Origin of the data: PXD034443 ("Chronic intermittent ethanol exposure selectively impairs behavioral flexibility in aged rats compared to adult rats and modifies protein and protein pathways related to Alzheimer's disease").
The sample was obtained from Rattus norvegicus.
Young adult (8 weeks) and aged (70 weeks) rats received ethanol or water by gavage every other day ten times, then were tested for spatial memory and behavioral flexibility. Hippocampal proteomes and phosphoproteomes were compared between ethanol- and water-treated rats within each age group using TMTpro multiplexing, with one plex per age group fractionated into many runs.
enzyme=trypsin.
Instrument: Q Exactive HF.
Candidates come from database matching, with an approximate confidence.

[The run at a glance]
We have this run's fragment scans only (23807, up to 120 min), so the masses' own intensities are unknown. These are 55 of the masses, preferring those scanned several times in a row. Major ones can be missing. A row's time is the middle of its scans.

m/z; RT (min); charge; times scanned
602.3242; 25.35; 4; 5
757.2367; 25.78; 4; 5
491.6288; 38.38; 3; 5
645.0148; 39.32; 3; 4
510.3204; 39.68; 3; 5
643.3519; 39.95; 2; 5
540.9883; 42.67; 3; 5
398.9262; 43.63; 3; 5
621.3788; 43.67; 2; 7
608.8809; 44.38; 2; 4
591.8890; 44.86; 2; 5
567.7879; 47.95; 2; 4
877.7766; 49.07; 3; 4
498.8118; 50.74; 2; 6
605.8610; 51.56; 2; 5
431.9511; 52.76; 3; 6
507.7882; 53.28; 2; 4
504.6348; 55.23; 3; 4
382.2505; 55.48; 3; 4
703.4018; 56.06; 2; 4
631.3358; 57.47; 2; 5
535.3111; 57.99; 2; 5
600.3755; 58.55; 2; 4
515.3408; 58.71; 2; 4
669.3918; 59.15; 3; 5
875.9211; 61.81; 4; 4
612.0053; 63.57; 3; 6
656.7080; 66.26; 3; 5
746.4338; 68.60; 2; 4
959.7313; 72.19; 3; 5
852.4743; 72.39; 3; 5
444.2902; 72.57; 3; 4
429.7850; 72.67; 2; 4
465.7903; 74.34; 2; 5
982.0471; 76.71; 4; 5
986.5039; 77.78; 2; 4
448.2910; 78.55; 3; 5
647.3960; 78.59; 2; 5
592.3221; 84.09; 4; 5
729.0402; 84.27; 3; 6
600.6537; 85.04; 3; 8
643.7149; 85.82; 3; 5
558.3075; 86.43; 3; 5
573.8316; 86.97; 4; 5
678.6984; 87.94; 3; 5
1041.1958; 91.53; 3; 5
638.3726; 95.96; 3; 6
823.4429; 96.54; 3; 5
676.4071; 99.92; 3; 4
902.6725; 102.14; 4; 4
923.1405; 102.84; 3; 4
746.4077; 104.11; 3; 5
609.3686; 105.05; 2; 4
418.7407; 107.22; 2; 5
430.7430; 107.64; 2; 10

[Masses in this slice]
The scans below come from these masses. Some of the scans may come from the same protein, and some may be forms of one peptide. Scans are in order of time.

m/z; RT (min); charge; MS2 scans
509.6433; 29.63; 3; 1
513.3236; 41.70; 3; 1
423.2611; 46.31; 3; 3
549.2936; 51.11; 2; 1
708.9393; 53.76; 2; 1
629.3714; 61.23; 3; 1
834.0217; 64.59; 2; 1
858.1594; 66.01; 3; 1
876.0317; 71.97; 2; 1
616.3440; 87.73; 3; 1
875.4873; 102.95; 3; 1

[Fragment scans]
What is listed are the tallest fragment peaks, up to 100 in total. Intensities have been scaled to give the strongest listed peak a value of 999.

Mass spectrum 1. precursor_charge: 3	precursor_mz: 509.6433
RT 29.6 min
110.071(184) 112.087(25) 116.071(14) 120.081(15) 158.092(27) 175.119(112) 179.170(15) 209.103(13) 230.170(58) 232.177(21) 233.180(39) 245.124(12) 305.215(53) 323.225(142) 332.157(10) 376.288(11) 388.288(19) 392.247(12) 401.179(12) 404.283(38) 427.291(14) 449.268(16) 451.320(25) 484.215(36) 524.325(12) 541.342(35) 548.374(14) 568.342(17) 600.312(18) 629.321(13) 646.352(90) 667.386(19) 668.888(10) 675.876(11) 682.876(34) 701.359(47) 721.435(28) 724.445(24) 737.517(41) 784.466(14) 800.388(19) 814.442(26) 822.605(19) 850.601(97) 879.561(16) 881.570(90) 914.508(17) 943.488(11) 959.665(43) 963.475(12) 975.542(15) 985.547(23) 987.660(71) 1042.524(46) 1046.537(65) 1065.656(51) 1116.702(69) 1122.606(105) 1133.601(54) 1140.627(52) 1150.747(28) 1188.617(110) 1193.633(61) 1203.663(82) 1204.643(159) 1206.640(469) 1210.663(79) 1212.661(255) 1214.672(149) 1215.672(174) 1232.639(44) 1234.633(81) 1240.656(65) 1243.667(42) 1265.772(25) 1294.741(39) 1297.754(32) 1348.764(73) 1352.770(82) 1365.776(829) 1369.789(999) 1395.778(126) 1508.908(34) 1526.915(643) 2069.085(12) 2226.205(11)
Ions assigned:
| m/z | ion |
|---|---|
| 175.119 | y1 |
| 646.352 | y6 |
| 568.342 | y8++ |
| 392.247 | b1 |
| 449.268 | b2 |
| 881.570 | b3 |
| 1065.656 | b5 |
| 1265.772 | b7 |
| 158.092 | y1-NH3 |
| 245.124 | y2-NH3 |
| 332.157 | y3-NH3 |
| 629.321 | y6-NH3 |
| 524.325 | b5-H2O++ |
| 1526.915 | prec |
| 112.087 | immonium R-NH3 |
| 305.215 | whole tag |
Top hit: (+304.21)-SGK(+304.21)PSLSSR
Probability correct: 0.90
From: Schwannomin interacting protein 1 (Schip1, F1M6Q1)

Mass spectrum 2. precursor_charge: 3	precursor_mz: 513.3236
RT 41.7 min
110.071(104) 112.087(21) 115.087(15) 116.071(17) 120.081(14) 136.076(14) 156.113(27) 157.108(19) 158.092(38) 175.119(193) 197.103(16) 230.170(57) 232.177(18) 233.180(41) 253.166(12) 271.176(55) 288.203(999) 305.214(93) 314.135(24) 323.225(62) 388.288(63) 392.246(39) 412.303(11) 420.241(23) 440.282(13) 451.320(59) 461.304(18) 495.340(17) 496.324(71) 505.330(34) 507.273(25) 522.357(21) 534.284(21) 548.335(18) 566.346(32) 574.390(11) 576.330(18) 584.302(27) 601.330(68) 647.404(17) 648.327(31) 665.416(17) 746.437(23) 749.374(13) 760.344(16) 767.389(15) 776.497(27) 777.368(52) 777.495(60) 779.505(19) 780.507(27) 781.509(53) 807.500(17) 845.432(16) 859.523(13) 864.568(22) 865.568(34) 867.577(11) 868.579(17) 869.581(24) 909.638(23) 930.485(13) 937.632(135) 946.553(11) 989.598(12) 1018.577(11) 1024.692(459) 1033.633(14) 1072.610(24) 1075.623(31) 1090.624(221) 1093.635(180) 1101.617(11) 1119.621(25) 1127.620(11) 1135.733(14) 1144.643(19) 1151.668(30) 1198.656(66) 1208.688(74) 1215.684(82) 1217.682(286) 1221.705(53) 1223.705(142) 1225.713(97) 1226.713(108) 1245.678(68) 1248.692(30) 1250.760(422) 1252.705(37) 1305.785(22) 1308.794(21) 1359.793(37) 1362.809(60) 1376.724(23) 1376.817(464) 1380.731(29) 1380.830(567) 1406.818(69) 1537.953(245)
Ions assigned:
| m/z | ion |
|---|---|
| 175.119 | y1 |
| 288.203 | y2 |
| 601.330 | y5 |
| 1033.633 | y6 |
| 392.246 | b1 |
| 505.330 | b2 |
| 937.632 | b3 |
| 1135.733 | b5 |
| 1250.760 | b6 |
| 157.108 | y1-H2O |
| 158.092 | y1-NH3 |
| 271.176 | y2-NH3 |
| 584.302 | y5-NH3 |
| 909.638 | a3 |
| 1537.953 | prec |
| 314.135 | PTD internal |
| 746.437 | K(+304.21)PTD internal |
| 112.087 | immonium R-NH3 |
| 305.214 | whole tag |
Top hit: (+304.21)-SLK(+304.21)PTDLR
Probability correct: 0.99
From: Schwannomin interacting protein 1 (Schip1, F1M6Q1)

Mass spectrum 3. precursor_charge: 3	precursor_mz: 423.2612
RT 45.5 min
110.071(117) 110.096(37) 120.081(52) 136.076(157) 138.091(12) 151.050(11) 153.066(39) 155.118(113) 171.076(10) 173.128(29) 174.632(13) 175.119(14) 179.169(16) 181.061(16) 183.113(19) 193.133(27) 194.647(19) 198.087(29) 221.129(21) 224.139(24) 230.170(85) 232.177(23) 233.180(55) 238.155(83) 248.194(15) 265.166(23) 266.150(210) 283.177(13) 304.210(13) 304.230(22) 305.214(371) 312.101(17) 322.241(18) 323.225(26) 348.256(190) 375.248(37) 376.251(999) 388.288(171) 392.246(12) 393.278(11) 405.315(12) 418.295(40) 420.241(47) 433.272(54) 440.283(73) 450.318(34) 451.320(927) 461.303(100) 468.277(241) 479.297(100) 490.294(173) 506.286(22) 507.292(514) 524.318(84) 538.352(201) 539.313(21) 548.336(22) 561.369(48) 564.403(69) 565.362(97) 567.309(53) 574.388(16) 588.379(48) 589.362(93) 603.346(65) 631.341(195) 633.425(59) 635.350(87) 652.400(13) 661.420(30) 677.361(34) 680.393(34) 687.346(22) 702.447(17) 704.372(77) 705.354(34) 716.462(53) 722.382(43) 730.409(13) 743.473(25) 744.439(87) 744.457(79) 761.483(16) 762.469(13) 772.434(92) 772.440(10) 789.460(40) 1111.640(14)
Ions assigned:
| m/z | ion |
|---|---|
| 451.320 | y1 |
| 565.362 | y2 |
| 376.251 | b1 |
| 433.272 | b2 |
| 490.294 | b3 |
| 548.336 | y2-NH3 |
| 348.256 | a1 |
| 305.214 | whole tag |
Top hit: (+304.21)-AGGRGNK(+304.21)
Probability correct: 0.55
Other contenders: none of these (prob. 0.45)
From: Inner nuclear membrane protein Man1 (Lemd3, A0A8I6GK62), if the peptide is right

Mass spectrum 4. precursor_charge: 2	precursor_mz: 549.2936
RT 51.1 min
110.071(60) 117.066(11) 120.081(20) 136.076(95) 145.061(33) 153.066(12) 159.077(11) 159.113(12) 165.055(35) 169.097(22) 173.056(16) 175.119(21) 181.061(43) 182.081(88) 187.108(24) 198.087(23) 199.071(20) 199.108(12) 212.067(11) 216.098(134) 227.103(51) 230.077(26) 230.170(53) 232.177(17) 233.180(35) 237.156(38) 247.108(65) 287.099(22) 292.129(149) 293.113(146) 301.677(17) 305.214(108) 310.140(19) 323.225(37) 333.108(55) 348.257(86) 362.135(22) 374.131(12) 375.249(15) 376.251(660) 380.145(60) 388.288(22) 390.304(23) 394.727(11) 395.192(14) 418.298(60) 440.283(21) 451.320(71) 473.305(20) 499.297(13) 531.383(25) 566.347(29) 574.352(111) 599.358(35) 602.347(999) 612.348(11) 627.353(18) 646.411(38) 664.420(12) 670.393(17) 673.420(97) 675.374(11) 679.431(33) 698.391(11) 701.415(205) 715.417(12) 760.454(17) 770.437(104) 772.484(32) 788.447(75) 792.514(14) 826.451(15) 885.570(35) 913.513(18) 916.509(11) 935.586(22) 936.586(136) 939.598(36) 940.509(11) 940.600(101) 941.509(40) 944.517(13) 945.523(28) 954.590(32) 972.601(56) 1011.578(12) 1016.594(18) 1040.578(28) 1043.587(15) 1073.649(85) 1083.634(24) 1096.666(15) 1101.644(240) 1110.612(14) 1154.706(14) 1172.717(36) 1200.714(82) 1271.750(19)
Ions assigned:
| m/z | ion |
|---|---|
| 182.081 | y1 |
| 310.140 | y2 |
| 376.251 | b1 |
| 473.305 | b2 |
| 602.347 | b3 |
| 701.415 | b4 |
| 788.447 | b5 |
| 916.509 | b6 |
| 292.129 | y2-H2O |
| 293.113 | y2-NH3 |
| 380.145 | y3-NH3 |
| 770.437 | b5-H2O |
| 348.257 | a1 |
| 574.352 | a3 |
| 673.420 | a4 |
| 760.454 | a5 |
| 159.113 | VS-CO internal |
| 169.097 | VS-H2O internal |
| 187.108 | VS internal |
| 198.087 | SQ-H2O internal |
| 199.108 | PE-CO internal |
| 216.098 | SQ internal |
| 227.103 | PE internal |
| 136.076 | immonium Y |
| 305.214 | whole tag |
Top hit: (+304.21)-APEVSQY
Probability correct: 0.99
From: AP-2 complex subunit beta (Ap2b1, P62944)

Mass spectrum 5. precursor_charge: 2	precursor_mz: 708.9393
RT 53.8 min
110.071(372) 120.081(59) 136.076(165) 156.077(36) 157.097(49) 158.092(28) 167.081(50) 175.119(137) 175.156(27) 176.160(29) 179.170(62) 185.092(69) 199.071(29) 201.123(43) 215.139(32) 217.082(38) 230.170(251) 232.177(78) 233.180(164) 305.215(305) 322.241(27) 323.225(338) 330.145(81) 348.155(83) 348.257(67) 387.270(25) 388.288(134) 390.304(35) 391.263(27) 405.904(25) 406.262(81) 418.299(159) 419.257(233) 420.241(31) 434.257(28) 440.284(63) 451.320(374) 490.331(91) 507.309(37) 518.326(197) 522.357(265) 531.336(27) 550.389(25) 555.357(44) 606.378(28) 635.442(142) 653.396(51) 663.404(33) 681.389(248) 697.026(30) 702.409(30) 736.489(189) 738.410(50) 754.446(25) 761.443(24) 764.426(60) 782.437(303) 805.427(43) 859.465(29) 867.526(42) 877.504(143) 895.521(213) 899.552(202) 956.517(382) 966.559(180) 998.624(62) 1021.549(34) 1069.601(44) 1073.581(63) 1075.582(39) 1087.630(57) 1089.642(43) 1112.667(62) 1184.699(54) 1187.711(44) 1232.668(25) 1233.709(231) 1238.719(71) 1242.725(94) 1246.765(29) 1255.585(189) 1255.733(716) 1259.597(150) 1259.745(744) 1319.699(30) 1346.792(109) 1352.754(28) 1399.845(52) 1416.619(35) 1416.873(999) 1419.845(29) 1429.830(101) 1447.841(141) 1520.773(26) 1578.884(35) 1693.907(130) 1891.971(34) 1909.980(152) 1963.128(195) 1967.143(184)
Ions assigned:
| m/z | ion |
|---|---|
| 451.320 | y1 |
| 522.357 | y2 |
| 635.442 | y3 |
| 736.489 | y4 |
| 899.552 | y5 |
| 998.624 | y6 |
| 419.257 | b1 |
| 518.326 | b2 |
| 681.389 | b3 |
| 782.437 | b4 |
| 895.521 | b5 |
| 966.559 | b6 |
| 764.426 | b4-H2O |
| 877.504 | b5-H2O |
| 391.263 | a1 |
| 490.331 | a2 |
| 653.396 | a3 |
| 754.446 | a4 |
| 867.526 | a5 |
| 1416.873 | prec |
| 136.076 | immonium Y |
| 305.215 | whole tag |
Top hit: (+304.21)-NVYTIAK(+304.21)
Probability correct: 0.99
From: AP-2 complex subunit beta (Ap2b1, P62944)

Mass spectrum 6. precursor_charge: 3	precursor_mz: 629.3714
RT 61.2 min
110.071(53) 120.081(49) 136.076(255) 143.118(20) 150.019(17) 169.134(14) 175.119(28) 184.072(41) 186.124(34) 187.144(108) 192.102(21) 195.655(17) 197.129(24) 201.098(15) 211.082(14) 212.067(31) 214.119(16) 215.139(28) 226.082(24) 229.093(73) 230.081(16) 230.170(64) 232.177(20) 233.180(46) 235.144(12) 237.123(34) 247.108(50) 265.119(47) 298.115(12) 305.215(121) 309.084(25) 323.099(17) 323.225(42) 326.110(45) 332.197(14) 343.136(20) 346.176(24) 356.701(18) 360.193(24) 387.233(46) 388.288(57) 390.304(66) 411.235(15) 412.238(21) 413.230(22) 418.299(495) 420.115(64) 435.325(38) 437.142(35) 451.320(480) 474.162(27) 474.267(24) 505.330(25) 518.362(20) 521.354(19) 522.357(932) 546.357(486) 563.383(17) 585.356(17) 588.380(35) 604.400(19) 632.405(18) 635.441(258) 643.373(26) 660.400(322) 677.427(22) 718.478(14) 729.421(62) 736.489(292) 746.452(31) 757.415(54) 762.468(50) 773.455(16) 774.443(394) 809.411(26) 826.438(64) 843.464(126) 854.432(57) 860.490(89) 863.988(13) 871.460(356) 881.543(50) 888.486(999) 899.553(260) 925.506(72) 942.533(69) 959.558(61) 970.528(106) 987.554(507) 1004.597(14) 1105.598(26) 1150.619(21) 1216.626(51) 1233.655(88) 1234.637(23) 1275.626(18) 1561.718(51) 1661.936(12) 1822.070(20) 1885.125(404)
Relative to scan 5, this peptide measures about 469.23 Da heavier. Shared peaks include scan 5's y1, y2, y3, y4 and y5. Shifted by that mass: that scan's b1 to 888.486 (b5 here), b2 to 987.554 (b6 here), b3 to 1150.619 (b7 here).
Ions assigned:
| m/z | ion |
|---|---|
| 451.320 | y1 |
| 522.357 | y2 |
| 635.441 | y3 |
| 736.489 | y4 |
| 899.553 | y5 |
| 418.299 | b1 |
| 546.357 | b2 |
| 660.400 | b3 |
| 774.443 | b4 |
| 888.486 | b5 |
| 987.554 | b6 |
| 1150.619 | b7 |
| 505.330 | y2-NH3 |
| 718.478 | y4-H2O |
| 881.543 | y5-H2O |
| 643.373 | b3-NH3 |
| 757.415 | b4-NH3 |
| 871.460 | b5-NH3 |
| 970.528 | b6-NH3 |
| 1233.655 | b8-H2O |
| 1234.637 | b8-NH3 |
| 390.304 | a1 |
| 518.362 | a2 |
| 632.405 | a3 |
| 746.452 | a4 |
| 860.490 | a5 |
| 959.558 | a6 |
| 186.124 | NV-CO internal |
| 187.144 | TI-CO internal |
| 197.129 | TI-H2O internal |
| 201.098 | NN-CO internal |
| 214.119 | NV internal |
| 215.139 | TI internal |
| 229.093 | NN internal |
| 237.123 | YT-CO internal |
| 247.108 | YT-H2O internal |
| 265.119 | YT internal |
| 343.136 | NNN internal |
| 136.076 | immonium Y |
| 305.215 | whole tag |
Top hit: (+304.21)-LQNNNVYTIAK(+304.21)
Probability correct: 0.99
From: AP-2 complex subunit beta (Ap2b1, P62944)

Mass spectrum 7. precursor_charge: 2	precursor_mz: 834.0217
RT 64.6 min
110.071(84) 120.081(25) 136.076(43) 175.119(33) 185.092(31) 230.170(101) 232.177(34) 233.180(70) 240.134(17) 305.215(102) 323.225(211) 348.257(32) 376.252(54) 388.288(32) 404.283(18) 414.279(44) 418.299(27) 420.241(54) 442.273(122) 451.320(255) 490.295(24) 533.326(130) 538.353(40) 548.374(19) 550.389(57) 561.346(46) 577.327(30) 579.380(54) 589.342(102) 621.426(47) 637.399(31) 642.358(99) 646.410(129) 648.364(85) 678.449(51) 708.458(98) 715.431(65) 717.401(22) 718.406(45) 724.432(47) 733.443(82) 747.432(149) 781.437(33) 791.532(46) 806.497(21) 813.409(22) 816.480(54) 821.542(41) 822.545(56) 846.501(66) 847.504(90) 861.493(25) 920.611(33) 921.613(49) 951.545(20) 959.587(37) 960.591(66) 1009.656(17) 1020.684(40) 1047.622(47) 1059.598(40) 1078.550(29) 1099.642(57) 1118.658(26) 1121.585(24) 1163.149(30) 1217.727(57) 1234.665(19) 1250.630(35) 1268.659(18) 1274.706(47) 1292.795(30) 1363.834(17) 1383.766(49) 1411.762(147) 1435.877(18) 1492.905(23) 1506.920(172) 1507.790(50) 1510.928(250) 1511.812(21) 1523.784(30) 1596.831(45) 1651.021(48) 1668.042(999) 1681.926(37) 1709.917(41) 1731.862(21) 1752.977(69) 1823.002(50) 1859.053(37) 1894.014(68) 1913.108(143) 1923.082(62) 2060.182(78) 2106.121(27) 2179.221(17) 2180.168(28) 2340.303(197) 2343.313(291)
Ions assigned:
| m/z | ion |
|---|---|
| 451.320 | y1 |
| 550.389 | y2 |
| 621.426 | y3 |
| 708.458 | y4 |
| 821.542 | y5 |
| 920.611 | y6 |
| 376.252 | b1 |
| 490.295 | b2 |
| 577.327 | b3 |
| 648.364 | b4 |
| 747.432 | b5 |
| 846.501 | b6 |
| 959.587 | b7 |
| 637.399 | y10-H2O++ |
| 1099.642 | b9-H2O |
| 348.257 | a1 |
| 305.215 | whole tag |
Top hit: (+304.21)-ANSAVVLSAVK(+304.21)
Probability correct: 0.99
From: AP-2 complex subunit beta (Ap2b1, P62944) (or a close relative)

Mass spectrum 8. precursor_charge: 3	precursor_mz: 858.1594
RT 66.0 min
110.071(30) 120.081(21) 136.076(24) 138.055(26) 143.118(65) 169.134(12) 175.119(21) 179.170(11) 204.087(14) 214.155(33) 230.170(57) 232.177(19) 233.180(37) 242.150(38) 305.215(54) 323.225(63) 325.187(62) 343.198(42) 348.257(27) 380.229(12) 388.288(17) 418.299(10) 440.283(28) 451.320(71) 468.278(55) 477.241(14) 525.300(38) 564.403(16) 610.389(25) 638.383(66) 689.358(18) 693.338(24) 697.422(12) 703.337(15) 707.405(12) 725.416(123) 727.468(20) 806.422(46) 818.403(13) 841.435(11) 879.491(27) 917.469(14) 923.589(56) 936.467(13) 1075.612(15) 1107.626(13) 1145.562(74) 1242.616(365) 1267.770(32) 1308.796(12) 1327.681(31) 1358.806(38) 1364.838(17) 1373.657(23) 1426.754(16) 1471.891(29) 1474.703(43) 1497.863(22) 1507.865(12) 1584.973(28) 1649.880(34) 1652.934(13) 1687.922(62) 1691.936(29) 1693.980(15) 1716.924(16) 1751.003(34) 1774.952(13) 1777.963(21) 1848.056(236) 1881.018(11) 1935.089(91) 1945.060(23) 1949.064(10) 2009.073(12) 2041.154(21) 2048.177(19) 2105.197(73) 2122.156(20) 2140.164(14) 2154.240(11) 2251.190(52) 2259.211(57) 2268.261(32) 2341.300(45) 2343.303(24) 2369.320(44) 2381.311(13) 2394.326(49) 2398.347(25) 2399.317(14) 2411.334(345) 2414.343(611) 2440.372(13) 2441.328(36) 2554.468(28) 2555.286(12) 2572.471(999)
Ions assigned:
| m/z | ion |
|---|---|
| 451.320 | y1 |
| 564.403 | y2 |
| 727.468 | y3 |
| 923.589 | y5 |
| 1267.770 | y8 |
| 1497.863 | y10 |
| 1693.980 | y12 |
| 1751.003 | y13 |
| 1848.056 | y14 |
| 1935.089 | y15 |
| 2048.177 | y16 |
| 2105.197 | y17 |
| 468.278 | b1 |
| 525.300 | b2 |
| 638.383 | b3 |
| 725.416 | b4 |
| 879.491 | b6 |
| 1075.612 | b8 |
| 1649.880 | b13 |
| 2009.073 | b16 |
| 2122.156 | b17 |
| 707.405 | b4-H2O |
| 440.283 | a1 |
| 610.389 | a3 |
| 697.422 | a4 |
| 2572.471 | prec |
| 136.076 | immonium Y |
| 305.215 | whole tag |
Top hit: (+304.21)-YGLSPGPVTESTRPVYLK(+304.21)
Probability correct: 0.99
From: Inner nuclear membrane protein Man1 (Lemd3, A0A8I6GK62)

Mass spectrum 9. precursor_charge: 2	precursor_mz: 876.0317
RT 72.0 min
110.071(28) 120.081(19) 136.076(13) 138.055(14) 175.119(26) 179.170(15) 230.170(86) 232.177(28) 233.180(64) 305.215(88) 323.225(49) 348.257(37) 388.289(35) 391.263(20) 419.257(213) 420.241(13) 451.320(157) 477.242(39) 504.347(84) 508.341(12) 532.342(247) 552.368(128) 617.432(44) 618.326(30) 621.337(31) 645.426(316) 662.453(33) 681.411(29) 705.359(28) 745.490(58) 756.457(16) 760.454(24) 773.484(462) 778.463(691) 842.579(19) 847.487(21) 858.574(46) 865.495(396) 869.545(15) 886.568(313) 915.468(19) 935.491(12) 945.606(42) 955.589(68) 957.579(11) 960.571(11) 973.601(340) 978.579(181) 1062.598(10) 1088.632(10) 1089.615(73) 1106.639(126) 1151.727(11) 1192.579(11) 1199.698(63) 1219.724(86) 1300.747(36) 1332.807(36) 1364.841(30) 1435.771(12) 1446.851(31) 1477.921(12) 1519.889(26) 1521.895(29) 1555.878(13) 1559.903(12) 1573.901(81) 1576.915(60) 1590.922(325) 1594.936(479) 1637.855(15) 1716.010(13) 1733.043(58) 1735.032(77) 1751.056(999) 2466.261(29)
Ions assigned:
| m/z | ion |
|---|---|
| 451.320 | y1 |
| 552.368 | y2 |
| 681.411 | y3 |
| 778.463 | y4 |
| 865.495 | y5 |
| 978.579 | y6 |
| 1106.639 | y7 |
| 1219.724 | y8 |
| 1332.807 | y9 |
| 419.257 | b1 |
| 532.342 | b2 |
| 645.426 | b3 |
| 773.484 | b4 |
| 886.568 | b5 |
| 973.601 | b6 |
| 1199.698 | b8 |
| 1300.747 | b9 |
| 760.454 | y4-H2O |
| 847.487 | y5-H2O |
| 960.571 | y6-H2O |
| 1088.632 | y7-H2O |
| 1089.615 | y7-NH3 |
| 756.457 | b4-NH3 |
| 869.545 | b5-NH3 |
| 955.589 | b6-H2O |
| 391.263 | a1 |
| 504.347 | a2 |
| 617.432 | a3 |
| 745.490 | a4 |
| 858.574 | a5 |
| 945.606 | a6 |
| 1751.056 | prec |
| 305.215 | whole tag |
Top hit: (+304.21)-NLLQLSPETK(+304.21)
Probability correct: 0.99
From: Ubiquitin conjugation factor E4 A (Ube4a, Q6P7A2)

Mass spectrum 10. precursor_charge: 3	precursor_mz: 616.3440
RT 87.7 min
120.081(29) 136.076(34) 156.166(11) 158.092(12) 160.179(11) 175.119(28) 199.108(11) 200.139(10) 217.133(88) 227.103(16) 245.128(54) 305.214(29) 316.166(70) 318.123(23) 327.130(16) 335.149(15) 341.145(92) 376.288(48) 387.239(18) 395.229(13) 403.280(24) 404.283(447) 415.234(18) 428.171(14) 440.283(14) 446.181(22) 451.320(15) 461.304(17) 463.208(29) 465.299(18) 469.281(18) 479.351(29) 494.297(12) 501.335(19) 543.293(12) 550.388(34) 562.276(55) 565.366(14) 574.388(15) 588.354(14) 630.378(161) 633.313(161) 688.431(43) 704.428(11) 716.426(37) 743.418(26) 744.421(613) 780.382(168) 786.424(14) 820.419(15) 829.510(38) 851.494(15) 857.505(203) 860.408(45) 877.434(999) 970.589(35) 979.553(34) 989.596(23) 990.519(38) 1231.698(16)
Ions assigned:
| m/z | ion |
|---|---|
| 175.119 | y1 |
| 335.149 | y2 |
| 463.208 | y3 |
| 562.276 | y4 |
| 633.313 | y5 |
| 780.382 | y6 |
| 877.434 | y7 |
| 990.519 | y8 |
| 404.283 | b1 |
| 501.335 | b2 |
| 630.378 | b3 |
| 744.421 | b4 |
| 857.505 | b5 |
| 970.589 | b6 |
| 158.092 | y1-NH3 |
| 318.123 | y2-NH3 |
| 446.181 | y3-NH3 |
| 860.408 | y7-NH3 |
| 376.288 | a1 |
| 716.426 | a4 |
| 829.510 | a5 |
| 199.108 | PE-CO internal |
| 217.133 | PF-CO internal |
| 227.103 | PE internal |
| 245.128 | PF internal |
| 316.166 | PFA internal |
| 341.145 | PEN internal |
| 415.234 | PFAV internal |
| 543.293 | PFAVQ internal |
| 120.081 | immonium F |
| 305.214 | whole tag |
Top hit: (+304.21)-VPENLLPFAVQC(+57.02)R
Probability correct: 0.99
From: Ubiquitin conjugation factor E4 A (Ube4a, Q6P7A2)

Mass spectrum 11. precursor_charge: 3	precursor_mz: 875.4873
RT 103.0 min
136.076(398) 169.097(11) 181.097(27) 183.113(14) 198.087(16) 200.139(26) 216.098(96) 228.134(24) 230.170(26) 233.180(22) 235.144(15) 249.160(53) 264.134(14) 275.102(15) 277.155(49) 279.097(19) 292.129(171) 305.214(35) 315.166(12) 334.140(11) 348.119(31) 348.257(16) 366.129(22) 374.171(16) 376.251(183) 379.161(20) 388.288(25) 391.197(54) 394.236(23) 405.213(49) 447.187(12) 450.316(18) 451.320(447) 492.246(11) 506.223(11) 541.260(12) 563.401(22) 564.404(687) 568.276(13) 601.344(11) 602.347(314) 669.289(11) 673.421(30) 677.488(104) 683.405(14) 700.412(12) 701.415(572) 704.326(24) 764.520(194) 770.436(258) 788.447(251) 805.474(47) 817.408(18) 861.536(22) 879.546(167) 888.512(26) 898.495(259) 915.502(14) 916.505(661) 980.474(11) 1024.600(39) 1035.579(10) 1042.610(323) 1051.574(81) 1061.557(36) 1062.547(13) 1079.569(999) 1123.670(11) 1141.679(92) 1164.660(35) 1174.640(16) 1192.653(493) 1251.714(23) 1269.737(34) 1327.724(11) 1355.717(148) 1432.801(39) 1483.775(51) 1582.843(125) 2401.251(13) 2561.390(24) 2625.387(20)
Against scan 4, the neutral mass is about 1526.87 Da heavier. Recurring here: that scan's b1, b3, b4, b5 and b6.
Ions assigned:
| m/z | ion |
|---|---|
| 451.320 | y1 |
| 564.404 | y2 |
| 677.488 | y3 |
| 764.520 | y4 |
| 879.546 | y5 |
| 1042.610 | y6 |
| 1141.679 | y7 |
| 1269.737 | y8 |
| 1432.801 | y9 |
| 376.251 | b1 |
| 602.347 | b3 |
| 701.415 | b4 |
| 788.447 | b5 |
| 916.505 | b6 |
| 1079.569 | b7 |
| 1192.653 | b8 |
| 1355.717 | b9 |
| 1483.775 | b10 |
| 1582.843 | b11 |
| 861.536 | y5-H2O |
| 1024.600 | y6-H2O |
| 1123.670 | y7-H2O |
| 683.405 | b4-H2O |
| 770.436 | b5-H2O |
| 898.495 | b6-H2O |
| 1061.557 | b7-H2O |
| 1062.547 | b7-NH3 |
| 1174.640 | b8-H2O |
| 348.257 | a1 |
| 673.421 | a4 |
| 888.512 | a6 |
| 1051.574 | a7 |
| 1164.660 | a8 |
| 1327.724 | a9 |
| 198.087 | SQ-H2O internal |
| 200.139 | QV-CO internal |
| 216.098 | SQ internal |
| 228.134 | QV internal |
| 249.160 | YI-CO internal |
| 264.134 | QY-CO internal |
| 277.155 | YI internal |
| 279.097 | YD internal |
| 292.129 | QY internal |
| 315.166 | VSQ internal |
| 348.119 | YDS-H2O internal |
| 366.129 | YDS internal |
| 379.161 | SQY internal |
| 391.197 | YQV internal |
| 405.213 | QYI internal |
| 492.246 | SQYI internal |
| 506.223 | QVYD internal |
| 541.260 | PEVSQ internal |
| 568.276 | QYIY internal |
| 704.326 | PEVSQY internal |
| 136.076 | immonium Y |
| 305.214 | whole tag |
Top hit: (+304.21)-APEVSQYIYQVYDSILK(+304.21)
Probability correct: 0.99
From: AP-2 complex subunit beta (Ap2b1, P62944)

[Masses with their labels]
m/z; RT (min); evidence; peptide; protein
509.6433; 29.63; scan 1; (+304.21)-SGK(+304.21)PSLSSR; Schip1
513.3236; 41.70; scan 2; (+304.21)-SLK(+304.21)PTDLR; Schip1
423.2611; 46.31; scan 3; (+304.21)-AGGRGNK(+304.21) (uncertain); Lemd3, if the peptide is right
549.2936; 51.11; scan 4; (+304.21)-APEVSQY; Ap2b1
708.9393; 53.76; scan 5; (+304.21)-NVYTIAK(+304.21); Ap2b1
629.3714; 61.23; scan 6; (+304.21)-LQNNNVYTIAK(+304.21); Ap2b1
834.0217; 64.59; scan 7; (+304.21)-ANSAVVLSAVK(+304.21); Ap2b1 (or a close relative)
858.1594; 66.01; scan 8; (+304.21)-YGLSPGPVTESTRPVYLK(+304.21); Lemd3
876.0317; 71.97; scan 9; (+304.21)-NLLQLSPETK(+304.21); Ube4a
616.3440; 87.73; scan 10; (+304.21)-VPENLLPFAVQC(+57.02)R; Ube4a
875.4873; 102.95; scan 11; (+304.21)-APEVSQYIYQVYDSILK(+304.21); Ap2b1

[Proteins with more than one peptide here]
- Scans 1 and 2: 2 peptides of Schwannomin interacting protein 1 (Schip1, F1M6Q1). These scans cover residues 255-263 and 383-390 of its 457 residues.
- Scans 4, 5, 6, 7 and 11: 5 peptides of AP-2 complex subunit beta (Ap2b1, P62944). These scans cover residues 251-261, 868-878 and 920-936 of its 937 residues. 1 of the peptides could also come from a close relative.
- Scans 9 and 10: 2 peptides of Ubiquitin conjugation factor E4 A (Ube4a, Q6P7A2). These scans cover residues 191-203 and 387-396 of its 1066 residues.